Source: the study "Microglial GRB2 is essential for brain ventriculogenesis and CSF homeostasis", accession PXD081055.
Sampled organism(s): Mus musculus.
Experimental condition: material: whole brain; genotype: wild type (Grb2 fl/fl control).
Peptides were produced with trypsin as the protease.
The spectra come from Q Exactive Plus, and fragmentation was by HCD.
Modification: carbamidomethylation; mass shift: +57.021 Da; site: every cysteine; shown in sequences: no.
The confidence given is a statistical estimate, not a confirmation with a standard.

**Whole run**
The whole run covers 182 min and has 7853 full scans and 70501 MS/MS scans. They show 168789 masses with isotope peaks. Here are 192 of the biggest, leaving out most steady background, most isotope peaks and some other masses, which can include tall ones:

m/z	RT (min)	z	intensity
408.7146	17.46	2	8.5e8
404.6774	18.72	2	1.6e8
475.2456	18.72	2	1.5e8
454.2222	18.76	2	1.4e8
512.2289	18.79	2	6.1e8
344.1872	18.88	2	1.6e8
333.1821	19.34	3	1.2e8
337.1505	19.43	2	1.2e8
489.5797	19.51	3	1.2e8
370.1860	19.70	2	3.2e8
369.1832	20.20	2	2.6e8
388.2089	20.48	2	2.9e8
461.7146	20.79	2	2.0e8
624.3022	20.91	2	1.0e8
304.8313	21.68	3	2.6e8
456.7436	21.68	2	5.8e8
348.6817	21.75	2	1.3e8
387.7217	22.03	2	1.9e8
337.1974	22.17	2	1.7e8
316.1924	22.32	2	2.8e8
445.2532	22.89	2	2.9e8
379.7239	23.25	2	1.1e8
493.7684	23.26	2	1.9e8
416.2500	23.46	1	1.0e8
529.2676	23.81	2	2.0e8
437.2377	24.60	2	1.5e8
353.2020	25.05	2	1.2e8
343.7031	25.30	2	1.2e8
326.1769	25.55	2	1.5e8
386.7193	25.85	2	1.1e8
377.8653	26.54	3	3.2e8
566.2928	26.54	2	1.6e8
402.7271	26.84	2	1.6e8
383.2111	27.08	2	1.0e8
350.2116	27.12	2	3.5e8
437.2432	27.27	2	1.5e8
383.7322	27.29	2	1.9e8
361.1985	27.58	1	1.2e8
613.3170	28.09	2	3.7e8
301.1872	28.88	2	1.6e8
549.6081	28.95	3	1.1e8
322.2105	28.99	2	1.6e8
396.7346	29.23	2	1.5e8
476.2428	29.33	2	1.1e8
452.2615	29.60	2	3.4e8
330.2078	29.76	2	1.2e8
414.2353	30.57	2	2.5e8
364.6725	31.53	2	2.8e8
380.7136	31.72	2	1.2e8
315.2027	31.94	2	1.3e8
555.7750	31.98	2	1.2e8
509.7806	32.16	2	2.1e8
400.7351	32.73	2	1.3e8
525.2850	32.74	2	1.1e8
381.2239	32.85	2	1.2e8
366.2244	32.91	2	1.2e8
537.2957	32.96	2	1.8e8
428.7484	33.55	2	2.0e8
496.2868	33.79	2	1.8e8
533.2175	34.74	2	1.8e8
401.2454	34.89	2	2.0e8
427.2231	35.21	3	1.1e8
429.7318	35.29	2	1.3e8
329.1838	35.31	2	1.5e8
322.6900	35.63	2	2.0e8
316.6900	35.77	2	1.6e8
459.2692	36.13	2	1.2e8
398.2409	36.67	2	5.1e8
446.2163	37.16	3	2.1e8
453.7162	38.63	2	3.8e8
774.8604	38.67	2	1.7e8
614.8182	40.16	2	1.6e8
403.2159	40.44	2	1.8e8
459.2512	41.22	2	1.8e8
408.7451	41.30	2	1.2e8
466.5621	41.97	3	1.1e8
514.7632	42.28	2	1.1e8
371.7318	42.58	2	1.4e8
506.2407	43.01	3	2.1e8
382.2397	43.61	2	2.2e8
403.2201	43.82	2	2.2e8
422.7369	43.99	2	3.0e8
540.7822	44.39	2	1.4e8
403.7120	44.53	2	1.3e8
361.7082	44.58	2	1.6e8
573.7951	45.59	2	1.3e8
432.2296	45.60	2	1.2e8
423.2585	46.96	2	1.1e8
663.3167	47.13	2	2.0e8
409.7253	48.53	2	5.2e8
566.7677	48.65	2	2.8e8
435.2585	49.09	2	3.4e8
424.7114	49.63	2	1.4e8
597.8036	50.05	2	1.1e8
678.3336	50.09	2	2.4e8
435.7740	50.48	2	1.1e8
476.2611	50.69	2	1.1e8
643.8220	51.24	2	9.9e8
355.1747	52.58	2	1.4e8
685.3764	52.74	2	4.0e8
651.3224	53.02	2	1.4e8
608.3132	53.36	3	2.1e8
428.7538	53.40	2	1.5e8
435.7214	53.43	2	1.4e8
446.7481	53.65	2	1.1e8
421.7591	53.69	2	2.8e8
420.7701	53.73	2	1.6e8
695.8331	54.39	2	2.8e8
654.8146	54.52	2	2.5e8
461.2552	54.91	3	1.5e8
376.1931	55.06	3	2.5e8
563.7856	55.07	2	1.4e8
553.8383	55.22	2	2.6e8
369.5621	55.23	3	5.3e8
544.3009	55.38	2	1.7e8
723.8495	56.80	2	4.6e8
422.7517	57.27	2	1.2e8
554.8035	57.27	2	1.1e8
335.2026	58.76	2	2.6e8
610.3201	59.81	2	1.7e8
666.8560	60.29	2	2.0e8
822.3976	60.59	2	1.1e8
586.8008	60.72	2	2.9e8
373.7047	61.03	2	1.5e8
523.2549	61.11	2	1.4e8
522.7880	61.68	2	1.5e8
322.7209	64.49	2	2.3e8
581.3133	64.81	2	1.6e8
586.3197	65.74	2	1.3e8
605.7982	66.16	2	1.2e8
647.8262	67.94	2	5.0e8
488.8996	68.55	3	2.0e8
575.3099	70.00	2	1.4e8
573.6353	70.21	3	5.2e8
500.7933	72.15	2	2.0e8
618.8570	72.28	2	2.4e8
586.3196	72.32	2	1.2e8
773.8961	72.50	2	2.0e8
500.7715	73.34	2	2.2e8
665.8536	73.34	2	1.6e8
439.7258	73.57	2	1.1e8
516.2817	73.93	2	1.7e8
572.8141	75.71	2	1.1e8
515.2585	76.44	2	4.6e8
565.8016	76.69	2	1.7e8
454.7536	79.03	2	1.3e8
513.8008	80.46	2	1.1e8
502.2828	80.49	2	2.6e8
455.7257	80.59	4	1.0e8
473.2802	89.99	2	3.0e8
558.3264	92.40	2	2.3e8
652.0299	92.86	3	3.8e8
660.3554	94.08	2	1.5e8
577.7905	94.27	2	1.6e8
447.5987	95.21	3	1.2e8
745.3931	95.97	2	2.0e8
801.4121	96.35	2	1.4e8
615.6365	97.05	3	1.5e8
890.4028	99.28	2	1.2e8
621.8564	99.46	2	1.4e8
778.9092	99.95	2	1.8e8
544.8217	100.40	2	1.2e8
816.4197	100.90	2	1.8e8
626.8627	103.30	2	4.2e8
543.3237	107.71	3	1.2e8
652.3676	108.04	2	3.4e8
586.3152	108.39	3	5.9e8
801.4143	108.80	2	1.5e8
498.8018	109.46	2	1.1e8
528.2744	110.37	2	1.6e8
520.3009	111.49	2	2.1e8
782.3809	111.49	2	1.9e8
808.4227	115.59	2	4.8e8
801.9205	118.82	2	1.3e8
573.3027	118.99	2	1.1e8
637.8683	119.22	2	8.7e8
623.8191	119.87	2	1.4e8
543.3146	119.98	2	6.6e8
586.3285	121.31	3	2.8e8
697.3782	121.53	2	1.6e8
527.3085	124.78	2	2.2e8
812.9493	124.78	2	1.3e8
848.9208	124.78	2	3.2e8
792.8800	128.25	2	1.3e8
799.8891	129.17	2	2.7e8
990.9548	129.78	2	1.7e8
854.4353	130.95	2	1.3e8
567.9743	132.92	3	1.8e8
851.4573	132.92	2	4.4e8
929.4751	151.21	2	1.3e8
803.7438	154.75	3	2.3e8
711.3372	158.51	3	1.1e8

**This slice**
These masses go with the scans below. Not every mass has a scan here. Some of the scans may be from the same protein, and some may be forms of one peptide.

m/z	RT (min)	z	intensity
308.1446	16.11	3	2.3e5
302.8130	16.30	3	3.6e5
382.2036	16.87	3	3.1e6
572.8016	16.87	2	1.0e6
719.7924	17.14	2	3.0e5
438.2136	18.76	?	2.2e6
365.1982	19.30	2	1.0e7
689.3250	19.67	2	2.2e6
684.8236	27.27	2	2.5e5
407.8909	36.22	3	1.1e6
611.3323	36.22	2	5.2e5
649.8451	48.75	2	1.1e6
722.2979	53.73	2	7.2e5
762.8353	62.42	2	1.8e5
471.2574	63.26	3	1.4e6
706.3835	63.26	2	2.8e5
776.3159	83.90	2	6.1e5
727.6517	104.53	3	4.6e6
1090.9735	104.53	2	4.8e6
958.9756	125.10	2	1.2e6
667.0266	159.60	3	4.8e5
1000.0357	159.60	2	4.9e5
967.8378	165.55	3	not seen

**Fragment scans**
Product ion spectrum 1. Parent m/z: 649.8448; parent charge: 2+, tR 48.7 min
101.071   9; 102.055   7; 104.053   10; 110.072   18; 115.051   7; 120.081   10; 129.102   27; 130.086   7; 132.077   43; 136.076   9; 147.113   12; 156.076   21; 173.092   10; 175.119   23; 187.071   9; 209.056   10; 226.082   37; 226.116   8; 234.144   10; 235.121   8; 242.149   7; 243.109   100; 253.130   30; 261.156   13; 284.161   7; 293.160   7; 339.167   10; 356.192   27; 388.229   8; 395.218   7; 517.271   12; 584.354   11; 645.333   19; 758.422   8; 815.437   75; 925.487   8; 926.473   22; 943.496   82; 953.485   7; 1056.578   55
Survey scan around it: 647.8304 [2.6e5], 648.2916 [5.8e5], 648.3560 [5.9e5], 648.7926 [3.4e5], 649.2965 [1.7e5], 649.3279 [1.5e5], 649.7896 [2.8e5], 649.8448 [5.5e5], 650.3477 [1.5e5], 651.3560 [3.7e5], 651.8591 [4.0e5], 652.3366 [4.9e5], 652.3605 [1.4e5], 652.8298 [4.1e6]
Peak annotations: 101.071 Q immonium; 102.055 E immonium; 175.119 y1; 226.082 b2-NH3; 242.149 int QI; 243.109 b2; 339.167 b3-NH3; 356.192 b3; 388.229 y3; 517.271 y4; 645.333 y5; 758.422 y6; 815.437 y7; 925.487 y8-H2O; 926.473 y8-NH3; 943.496 y8; 1056.578 y9
Best match: NQIQGLQENVR (confident, 99%)
Protein: Small G protein signaling modulator 1 (Sgsm1, Q8BPQ7)

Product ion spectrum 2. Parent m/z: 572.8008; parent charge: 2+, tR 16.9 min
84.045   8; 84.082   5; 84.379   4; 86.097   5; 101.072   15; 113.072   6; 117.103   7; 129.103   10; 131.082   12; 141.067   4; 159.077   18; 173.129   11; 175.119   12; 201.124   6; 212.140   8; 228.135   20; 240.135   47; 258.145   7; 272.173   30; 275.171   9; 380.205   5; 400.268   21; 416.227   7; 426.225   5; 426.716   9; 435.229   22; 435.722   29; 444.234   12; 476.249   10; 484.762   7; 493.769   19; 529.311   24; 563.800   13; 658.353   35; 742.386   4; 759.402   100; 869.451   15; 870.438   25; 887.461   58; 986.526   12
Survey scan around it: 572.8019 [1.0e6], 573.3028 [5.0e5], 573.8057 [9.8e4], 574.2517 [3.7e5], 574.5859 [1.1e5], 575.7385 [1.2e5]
Peak annotations: 84.045 E-H2O immonium; 84.082 K-NH3 immonium; 101.072 Q immonium; 131.082 a2; 141.067 b2-H2O; 159.077 b2; 173.129 int TV-CO; 175.119 y1; 201.124 int TV; 228.135 int VQ; 240.135 b3-H2O; 258.145 b3; 272.173 y2; 380.205 y6++; 400.268 y3; 435.229 y7-H2O++; 435.722 y7-NH3++; 444.234 y7++; 484.762 y8-H2O++; 493.769 y8++; 529.311 y4; 563.800 p-H2O++; 658.353 y5; 759.402 y6; 869.451 y7-H2O; 870.438 y7-NH3; 887.461 y7; 986.526 y8
Best match: GTVQTEEKPR (confident, 99%)
Protein: Microtubule-associated protein 4 (Map4, P27546)

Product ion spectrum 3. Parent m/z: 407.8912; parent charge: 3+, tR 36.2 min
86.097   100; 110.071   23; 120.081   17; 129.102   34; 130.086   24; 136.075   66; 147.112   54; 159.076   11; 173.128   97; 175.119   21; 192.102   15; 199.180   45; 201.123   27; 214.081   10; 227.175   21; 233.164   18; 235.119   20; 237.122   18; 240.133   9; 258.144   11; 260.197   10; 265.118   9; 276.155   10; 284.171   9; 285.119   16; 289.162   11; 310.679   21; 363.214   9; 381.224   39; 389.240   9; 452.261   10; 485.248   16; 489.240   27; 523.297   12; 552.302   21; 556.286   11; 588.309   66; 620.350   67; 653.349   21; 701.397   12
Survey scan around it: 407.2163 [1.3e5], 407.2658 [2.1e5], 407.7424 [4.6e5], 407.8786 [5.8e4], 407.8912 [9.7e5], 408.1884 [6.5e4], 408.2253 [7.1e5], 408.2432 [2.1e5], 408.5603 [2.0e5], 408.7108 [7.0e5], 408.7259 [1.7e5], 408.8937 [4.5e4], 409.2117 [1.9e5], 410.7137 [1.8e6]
Peak annotations: 86.097 L/I immonium; 110.071 H immonium; 129.102 y1-H2O; 130.086 y1-NH3; 147.112 y1; 159.076 int AS; 173.128 a2; 201.123 b2; 235.119 int PH; 240.133 int PAA; 284.171 y2; 310.679 y6++; 363.214 y3-H2O; 381.224 y3; 452.261 y4; 523.297 y5; 620.350 y6
Best match: SLASGSVPAAPHK (confident, 99%)
Protein: Microtubule-associated protein 4 (Map4, P27546)

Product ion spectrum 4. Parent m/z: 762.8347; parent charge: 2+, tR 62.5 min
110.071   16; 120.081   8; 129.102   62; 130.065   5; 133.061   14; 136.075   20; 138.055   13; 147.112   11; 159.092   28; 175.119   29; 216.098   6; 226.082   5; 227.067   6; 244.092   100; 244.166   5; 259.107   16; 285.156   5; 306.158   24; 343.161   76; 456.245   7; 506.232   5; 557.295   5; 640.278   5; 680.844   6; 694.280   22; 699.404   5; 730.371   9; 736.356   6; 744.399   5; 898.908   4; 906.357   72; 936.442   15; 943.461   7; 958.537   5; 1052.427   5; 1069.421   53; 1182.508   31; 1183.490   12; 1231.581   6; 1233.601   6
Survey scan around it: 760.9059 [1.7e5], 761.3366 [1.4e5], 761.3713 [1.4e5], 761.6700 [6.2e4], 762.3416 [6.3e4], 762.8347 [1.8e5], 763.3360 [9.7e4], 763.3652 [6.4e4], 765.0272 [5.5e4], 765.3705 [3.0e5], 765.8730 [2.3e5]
Peak annotations: 136.075 Y immonium; 175.119 y1; 216.098 a2; 226.082 b2-H2O; 227.067 b2-NH3; 244.092 b2; 306.158 y2; 343.161 b3; 456.245 b4; 694.280 y6; 906.357 y8; 1069.421 y9; 1182.508 y10
Best match: DQVIYPDSADDMR (confident, 99%)
Protein: ATP-binding cassette sub-family D member 2 (Abcd2, Q61285)

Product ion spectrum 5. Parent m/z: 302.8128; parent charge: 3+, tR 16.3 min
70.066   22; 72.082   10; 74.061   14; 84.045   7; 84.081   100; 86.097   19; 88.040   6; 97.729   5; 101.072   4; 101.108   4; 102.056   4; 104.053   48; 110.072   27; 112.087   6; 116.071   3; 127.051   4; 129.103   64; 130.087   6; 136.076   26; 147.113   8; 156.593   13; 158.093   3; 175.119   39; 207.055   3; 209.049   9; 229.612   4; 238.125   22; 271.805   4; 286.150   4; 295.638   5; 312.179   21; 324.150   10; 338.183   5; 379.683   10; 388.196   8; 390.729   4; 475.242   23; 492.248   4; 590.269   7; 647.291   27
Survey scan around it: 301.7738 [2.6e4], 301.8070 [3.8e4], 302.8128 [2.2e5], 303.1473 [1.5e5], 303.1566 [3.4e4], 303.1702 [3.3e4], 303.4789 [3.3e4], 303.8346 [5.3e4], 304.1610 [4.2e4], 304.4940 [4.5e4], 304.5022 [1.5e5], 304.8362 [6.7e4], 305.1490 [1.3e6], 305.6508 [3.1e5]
Peak annotations: 84.081 K-NH3 immonium; 88.040 D immonium; 101.108 K immonium; 104.053 M immonium; 110.072 H immonium; 112.087 R-NH3 immonium; 136.076 Y immonium; 156.593 y2++; 158.093 y1-NH3; 175.119 y1; 229.612 y3-NH3++; 238.125 y3++; 295.638 y4++; 312.179 y2; 324.150 y5++; 379.683 y6-NH3++; 388.196 y6++; 475.242 y3; 590.269 y4; 647.291 y5
Best match: MKGDYHR (confident, 99%)
Protein: 14-3-3 protein epsilon (Ywhae, P62259)

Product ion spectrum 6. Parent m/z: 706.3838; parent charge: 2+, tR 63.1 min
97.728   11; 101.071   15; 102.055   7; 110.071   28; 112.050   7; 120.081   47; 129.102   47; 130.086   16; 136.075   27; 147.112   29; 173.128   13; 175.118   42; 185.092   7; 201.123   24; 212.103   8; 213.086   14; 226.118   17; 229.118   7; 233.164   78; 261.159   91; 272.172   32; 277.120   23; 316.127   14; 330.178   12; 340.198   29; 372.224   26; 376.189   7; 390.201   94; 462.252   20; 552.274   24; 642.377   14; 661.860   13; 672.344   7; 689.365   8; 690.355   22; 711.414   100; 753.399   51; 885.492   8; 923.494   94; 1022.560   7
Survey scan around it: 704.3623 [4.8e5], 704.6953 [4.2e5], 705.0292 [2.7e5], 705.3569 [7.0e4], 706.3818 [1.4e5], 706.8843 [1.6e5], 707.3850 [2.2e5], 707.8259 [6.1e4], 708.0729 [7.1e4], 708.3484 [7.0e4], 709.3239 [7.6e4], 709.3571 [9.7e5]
Peak annotations: 101.071 Q immonium; 102.055 E immonium; 120.081 F immonium; 129.102 y1-H2O; 130.086 y1-NH3; 147.112 y1; 185.092 int PD-CO; 201.123 int EV-CO; 212.103 int PN; 213.086 int PD; 226.118 int PQ; 229.118 int EV; 233.164 a2; 261.159 b2; 277.120 int FE; 340.198 int PNK; 372.224 y3; 376.189 int FEV; 390.201 b3; 462.252 y8++; 552.274 int PDPNK; 711.414 y6; 923.494 y8; 1022.560 y9
Best match: LFEVPDPNKPQK (confident, 99%)
Protein: IQ motif and SEC7 domain-containing protein 1 (Iqsec1, Q8R0S2)

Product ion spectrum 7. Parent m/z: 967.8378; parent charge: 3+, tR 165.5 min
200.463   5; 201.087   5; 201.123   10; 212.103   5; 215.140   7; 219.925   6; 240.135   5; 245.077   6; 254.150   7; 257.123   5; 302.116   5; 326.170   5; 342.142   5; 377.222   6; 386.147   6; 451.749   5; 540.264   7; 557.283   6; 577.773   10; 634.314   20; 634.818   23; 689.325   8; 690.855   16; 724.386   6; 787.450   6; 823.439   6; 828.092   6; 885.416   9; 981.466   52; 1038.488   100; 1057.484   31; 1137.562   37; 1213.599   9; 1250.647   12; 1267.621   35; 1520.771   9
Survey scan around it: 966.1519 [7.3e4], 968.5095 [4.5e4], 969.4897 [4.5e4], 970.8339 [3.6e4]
Peak annotations: 201.087 b2; 201.123 int SL; 254.150 int VGP; 386.147 int GPCA; 540.264 y4; 689.325 b6; 724.386 y6; 981.466 y8; 1038.488 y9; 1057.484 b10; 1137.562 y10; 1250.647 y11; 1267.621 b12; 1520.771 b15-H2O
Best match: EALLM[Oxidation]DPVDGPILASLLVGPCALEYTK (fairly confident, 90%)
Protein: Small G protein signaling modulator 1 (Sgsm1, Q8BPQ7)

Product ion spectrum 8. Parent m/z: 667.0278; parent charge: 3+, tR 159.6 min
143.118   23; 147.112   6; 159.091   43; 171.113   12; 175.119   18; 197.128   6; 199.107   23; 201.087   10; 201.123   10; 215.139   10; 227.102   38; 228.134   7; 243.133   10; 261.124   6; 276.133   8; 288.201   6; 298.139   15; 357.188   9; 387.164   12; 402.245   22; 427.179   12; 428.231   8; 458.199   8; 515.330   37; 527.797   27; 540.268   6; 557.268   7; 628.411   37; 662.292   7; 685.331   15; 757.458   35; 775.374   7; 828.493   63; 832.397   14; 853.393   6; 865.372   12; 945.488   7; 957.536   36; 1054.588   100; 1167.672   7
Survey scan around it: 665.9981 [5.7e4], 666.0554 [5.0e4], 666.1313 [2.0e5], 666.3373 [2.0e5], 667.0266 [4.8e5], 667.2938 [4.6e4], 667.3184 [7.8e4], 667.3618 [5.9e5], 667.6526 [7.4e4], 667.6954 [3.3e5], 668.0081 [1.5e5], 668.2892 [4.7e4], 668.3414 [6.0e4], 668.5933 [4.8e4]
Peak annotations: 143.118 a2; 159.091 W immonium; 171.113 b2; 175.119 y1; 199.107 int PE-CO; 201.087 int AE; 215.139 int EL-CO; 227.102 int PE; 228.134 int LN; 243.133 int EL; 276.133 int AGF; 288.201 y2; 298.139 int PEA; 357.188 b3; 387.164 int WAE; 402.245 y3; 427.179 int PEAE; 428.231 b4; 515.330 y4; 527.797 y9++; 540.268 int PEAEL; 557.268 b5; 628.411 y5; 685.331 b7; 757.458 y6; 828.493 y7; 832.397 b8; 945.488 b9; 957.536 y8; 1054.588 y9; 1167.672 y10
Best match: AVWAEAGFLPEAELLNLR (confident, 99%)
Protein: Transketolase (Tkt, P40142)

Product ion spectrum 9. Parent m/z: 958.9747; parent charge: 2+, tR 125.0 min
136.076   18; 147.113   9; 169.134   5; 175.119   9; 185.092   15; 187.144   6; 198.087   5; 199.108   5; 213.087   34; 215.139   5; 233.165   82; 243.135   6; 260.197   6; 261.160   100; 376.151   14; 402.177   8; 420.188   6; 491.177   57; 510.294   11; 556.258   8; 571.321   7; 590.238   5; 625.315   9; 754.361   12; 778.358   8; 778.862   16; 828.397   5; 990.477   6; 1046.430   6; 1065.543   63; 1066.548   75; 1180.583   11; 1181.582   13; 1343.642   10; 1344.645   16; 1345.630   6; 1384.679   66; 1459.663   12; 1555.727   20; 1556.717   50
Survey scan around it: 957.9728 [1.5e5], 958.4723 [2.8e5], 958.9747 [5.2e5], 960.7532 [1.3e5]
Peak annotations: 136.076 Y immonium; 175.119 y1; 402.177 b4-H2O; 420.188 b4; 1384.679 y12
Best match: GFNTLPSTEISMYTLSR (tentative, 60%)
Protein: Voltage-dependent calcium channel gamma-2 subunit (Cacng2, O88602), if the peptide is right

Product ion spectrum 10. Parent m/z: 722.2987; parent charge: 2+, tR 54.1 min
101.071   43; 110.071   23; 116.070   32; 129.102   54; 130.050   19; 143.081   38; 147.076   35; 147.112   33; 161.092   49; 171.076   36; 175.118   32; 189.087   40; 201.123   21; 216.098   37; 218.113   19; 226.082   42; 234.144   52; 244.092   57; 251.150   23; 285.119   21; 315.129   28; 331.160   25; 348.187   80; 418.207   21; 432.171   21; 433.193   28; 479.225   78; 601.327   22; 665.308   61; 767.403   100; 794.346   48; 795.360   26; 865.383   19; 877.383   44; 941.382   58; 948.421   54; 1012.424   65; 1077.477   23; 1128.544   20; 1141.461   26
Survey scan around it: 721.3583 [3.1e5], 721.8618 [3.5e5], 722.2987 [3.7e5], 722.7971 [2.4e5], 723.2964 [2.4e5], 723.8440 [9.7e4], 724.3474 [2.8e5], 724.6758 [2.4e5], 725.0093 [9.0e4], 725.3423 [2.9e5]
Peak annotations: 129.102 y1-H2O; 147.112 y1; 161.092 a2; 171.076 b2-H2O; 189.087 b2; 216.098 int TN; 226.082 int NE-H2O; 234.144 y2; 244.092 int NE; 285.119 b3-H2O; 315.129 int NEA; 331.160 y3-NH3; 348.187 y3; 432.171 b4; 479.225 y4; 665.308 y5; 794.346 y6; 877.383 y7-CH4SO; 941.382 y7; 948.421 y8-CH4SO; 1012.424 y8; 1141.461 y9
Best match: STNEAM[Oxidation]EWMNSK (confident, 99%)
Protein: Heat shock 70 kDa protein 4 (Hspa4, Q61316)

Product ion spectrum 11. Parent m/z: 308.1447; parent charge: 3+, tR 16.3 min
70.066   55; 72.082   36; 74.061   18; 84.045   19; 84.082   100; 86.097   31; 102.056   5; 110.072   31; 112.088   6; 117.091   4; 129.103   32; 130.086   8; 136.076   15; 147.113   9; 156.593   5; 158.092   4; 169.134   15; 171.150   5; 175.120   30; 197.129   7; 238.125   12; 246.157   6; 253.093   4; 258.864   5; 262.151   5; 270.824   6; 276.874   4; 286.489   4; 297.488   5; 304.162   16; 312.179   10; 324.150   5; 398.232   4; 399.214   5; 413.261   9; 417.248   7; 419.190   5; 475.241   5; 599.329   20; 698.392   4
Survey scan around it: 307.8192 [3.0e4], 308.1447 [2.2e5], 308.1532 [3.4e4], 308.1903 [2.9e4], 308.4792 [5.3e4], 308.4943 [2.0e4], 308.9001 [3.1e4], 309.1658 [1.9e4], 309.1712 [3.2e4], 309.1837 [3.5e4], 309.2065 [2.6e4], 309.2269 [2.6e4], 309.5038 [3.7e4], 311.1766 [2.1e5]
Relative to scan 5, this peptide measures about 16.00 Da heavier. Recurring here: that scan's y1, y2, y2++, y3, y3++ and y5++.
Peak annotations: 84.082 K-NH3 immonium; 110.072 H immonium; 112.088 R-NH3 immonium; 136.076 Y immonium; 156.593 y2++; 158.092 y1-NH3; 175.120 y1; 238.125 y3++; 312.179 y2; 324.150 y5++; 475.241 y3
Best match: M[Oxidation]KGDYHR (confident, 99%)
Protein: 14-3-3 protein epsilon (Ywhae, P62259)

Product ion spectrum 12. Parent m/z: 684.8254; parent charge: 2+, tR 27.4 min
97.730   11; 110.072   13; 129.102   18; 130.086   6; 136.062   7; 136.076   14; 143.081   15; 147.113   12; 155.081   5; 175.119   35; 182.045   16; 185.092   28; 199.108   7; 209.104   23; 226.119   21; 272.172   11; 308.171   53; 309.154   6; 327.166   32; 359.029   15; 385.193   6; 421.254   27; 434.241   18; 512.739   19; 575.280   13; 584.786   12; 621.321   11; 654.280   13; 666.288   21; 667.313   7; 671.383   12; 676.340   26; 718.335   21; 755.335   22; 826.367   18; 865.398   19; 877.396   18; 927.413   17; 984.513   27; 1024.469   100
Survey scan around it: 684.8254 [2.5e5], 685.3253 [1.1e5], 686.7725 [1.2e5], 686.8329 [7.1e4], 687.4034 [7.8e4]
Peak annotations: 136.076 Y immonium; 143.081 b2; 175.119 y1; 226.119 b3-H2O; 327.166 b4-H2O; 512.739 y9++; 654.280 y5; 755.335 y6; 826.367 y7; 927.413 y8; 1024.469 y9
Best match: AATTPTATYNSDR (confident, 99%)
Protein: Voltage-dependent calcium channel gamma-2 subunit (Cacng2, O88602)

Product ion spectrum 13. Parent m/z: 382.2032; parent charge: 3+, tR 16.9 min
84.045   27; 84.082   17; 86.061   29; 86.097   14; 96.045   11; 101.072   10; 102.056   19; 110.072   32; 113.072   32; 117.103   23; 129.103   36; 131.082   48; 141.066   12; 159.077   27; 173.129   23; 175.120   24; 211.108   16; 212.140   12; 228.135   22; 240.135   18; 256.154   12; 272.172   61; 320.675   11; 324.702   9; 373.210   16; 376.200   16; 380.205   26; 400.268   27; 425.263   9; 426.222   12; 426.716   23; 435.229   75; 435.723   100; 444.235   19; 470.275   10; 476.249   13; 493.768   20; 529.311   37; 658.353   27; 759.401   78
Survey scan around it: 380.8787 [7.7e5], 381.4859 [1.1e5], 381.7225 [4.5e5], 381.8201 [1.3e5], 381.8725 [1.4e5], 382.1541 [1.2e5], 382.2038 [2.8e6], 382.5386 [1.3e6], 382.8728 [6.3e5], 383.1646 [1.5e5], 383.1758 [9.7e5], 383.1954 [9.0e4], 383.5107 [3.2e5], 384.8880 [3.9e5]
Same neutral mass as scan 2, at another charge and at about the same time. Recurring here: scan 2's y2, y3, y4, y5, y6, y6++, y7++ and y8++.
Peak annotations: 84.045 E-H2O immonium; 84.082 K-NH3 immonium; 101.072 Q immonium; 102.056 E immonium; 131.082 a2; 141.066 b2-H2O; 159.077 b2; 175.120 y1; 228.135 int VQ; 240.135 b3-H2O; 256.154 y4-H2O++; 272.172 y2; 320.675 y5-H2O++; 376.200 p-H2O+++; 380.205 y6++; 400.268 y3; 435.229 y7-H2O++; 435.723 y7-NH3++; 444.235 y7++; 493.768 y8++; 529.311 y4; 658.353 y5; 759.401 y6
Best match: GTVQTEEKPR (confident, 99%)
Protein: Microtubule-associated protein 4 (Map4, P27546)

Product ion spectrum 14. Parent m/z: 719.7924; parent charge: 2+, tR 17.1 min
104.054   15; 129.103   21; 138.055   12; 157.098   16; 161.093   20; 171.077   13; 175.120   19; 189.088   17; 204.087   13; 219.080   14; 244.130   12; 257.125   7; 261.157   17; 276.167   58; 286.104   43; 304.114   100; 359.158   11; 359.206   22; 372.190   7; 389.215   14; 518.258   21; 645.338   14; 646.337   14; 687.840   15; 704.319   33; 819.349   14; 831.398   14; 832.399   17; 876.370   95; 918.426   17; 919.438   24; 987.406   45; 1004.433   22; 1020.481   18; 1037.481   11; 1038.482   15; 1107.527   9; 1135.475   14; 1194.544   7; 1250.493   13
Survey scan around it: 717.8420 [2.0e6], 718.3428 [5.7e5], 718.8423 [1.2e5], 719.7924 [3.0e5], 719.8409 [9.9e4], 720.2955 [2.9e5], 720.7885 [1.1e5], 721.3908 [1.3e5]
Peak annotations: 104.054 M immonium; 129.103 y1-H2O; 161.093 a2; 171.077 b2-H2O; 189.088 b2; 244.130 y2-NH3; 261.157 y2; 286.104 b3-H2O; 304.114 b3; 372.190 y3-NH3; 389.215 y3; 518.258 y4; 704.319 y6; 819.349 y7; 876.370 y8; 987.406 y9-NH3; 1004.433 y9; 1135.475 y10; 1250.493 y11
Best match: TSDMQGDGEEQNK (confident, 99%)
Protein: 14-3-3 protein epsilon (Ywhae, P62259)

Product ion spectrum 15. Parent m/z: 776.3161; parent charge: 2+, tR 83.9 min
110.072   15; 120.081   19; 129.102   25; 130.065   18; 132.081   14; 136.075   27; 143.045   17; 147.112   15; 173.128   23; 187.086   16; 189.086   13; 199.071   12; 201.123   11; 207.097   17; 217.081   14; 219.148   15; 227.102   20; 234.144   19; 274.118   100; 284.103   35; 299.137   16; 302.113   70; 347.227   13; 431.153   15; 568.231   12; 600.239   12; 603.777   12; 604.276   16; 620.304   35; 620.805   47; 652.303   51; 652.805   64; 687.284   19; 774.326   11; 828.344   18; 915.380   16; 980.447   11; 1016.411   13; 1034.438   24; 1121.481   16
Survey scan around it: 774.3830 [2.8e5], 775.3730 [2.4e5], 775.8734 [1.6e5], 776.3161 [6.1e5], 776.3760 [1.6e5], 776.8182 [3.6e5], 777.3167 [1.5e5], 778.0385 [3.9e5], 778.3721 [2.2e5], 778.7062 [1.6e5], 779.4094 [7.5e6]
Peak annotations: 110.072 H immonium; 136.075 Y immonium; 189.086 y2-H2O; 207.097 y2; 274.118 a2; 284.103 b2-H2O; 302.113 b2; 431.153 b3; 600.239 int PYSHD; 774.326 y7; 1034.438 y9; 1121.481 y10
Best match: DWESPYSHDLDTS (confident, 99%)
Protein: 5'-3' exonuclease PLD3 (Pld3, O35405)

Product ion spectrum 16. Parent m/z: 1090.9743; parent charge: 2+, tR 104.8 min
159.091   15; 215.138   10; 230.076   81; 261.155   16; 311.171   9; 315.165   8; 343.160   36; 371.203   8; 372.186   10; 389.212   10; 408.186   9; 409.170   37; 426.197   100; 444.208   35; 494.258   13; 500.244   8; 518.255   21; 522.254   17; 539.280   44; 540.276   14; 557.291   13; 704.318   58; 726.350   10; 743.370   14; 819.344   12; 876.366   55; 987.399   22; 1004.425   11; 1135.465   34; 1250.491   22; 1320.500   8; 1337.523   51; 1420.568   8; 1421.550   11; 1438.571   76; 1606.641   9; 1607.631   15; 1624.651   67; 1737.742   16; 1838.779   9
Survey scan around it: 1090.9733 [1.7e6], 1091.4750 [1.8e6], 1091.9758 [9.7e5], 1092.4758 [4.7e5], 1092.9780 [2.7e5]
Against scan 14, the neutral mass is about 742.36 Da heavier. The peaks in common include that scan's y3, y4, y6, y7, y8, y9, y10 and y11.
Peak annotations: 159.091 W immonium; 215.138 int LT; 230.076 b2; 261.155 y2; 315.165 a3; 343.160 b3; 371.203 y3-H2O; 372.186 y3-NH3; 389.212 y3; 426.197 b4-H2O; 444.208 b4; 500.244 y4-H2O; 518.255 y4; 539.280 b5-H2O; 557.291 b5; 704.318 y6; 726.350 b6-NH3; 743.370 b6; 819.344 y7; 876.366 y8; 987.399 y9-NH3; 1004.425 y9; 1135.465 y10; 1250.491 y11; 1320.500 y12-NH3; 1337.523 y12; 1420.568 y13-H2O; 1421.550 y13-NH3; 1438.571 y13; 1606.641 y14-H2O; 1607.631 y14-NH3; 1624.651 y14; 1737.742 y15; 1838.779 y16
Best match: DNLTLWTSDMQGDGEEQNK (confident, 99%)
Protein: 14-3-3 protein epsilon (Ywhae, P62259)

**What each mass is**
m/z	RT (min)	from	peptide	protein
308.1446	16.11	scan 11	M[Oxidation]KGDYHR	Ywhae
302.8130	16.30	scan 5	MKGDYHR	Ywhae
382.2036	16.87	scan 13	GTVQTEEKPR	Map4
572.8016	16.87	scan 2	GTVQTEEKPR	Map4
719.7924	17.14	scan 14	TSDMQGDGEEQNK	Ywhae
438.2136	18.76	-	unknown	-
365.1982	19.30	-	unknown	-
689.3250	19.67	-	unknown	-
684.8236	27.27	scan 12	AATTPTATYNSDR	Cacng2
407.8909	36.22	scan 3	SLASGSVPAAPHK	Map4
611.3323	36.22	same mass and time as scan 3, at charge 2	SLASGSVPAAPHK	Map4
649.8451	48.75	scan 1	NQIQGLQENVR	Sgsm1
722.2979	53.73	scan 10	STNEAM[Oxidation]EWMNSK	Hspa4
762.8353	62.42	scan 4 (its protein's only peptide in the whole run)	DQVIYPDSADDMR	Abcd2 (rests on one peptide)
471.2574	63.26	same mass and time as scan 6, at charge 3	LFEVPDPNKPQK	Iqsec1
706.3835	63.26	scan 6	LFEVPDPNKPQK	Iqsec1
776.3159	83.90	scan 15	DWESPYSHDLDTS	Pld3
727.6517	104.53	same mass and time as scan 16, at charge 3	DNLTLWTSDMQGDGEEQNK	Ywhae
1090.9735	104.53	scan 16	DNLTLWTSDMQGDGEEQNK	Ywhae
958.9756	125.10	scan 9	GFNTLPSTEISMYTLSR (uncertain)	Cacng2, if the peptide is right
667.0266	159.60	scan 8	AVWAEAGFLPEAELLNLR	Tkt
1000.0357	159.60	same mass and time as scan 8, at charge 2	AVWAEAGFLPEAELLNLR	Tkt
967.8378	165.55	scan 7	EALLM[Oxidation]DPVDGPILASLLVGPCALEYTK	Sgsm1

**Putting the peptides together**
- Scans 1 and 7: 2 peptides of Small G protein signaling modulator 1 (Sgsm1, Q8BPQ7). These scans cover residues 103-113 and 158-184 of its 1093 residues.
- Scans 2, 3 and 13: 2 peptides of Microtubule-associated protein 4 (Map4, P27546). These scans cover residues 567-576 and 713-725 of its 1125 residues.
- Scans 5, 11, 14 and 16: 3 peptides of 14-3-3 protein epsilon (Ywhae, P62259). These scans cover residues 124-130 and 226-244 of its 255 residues.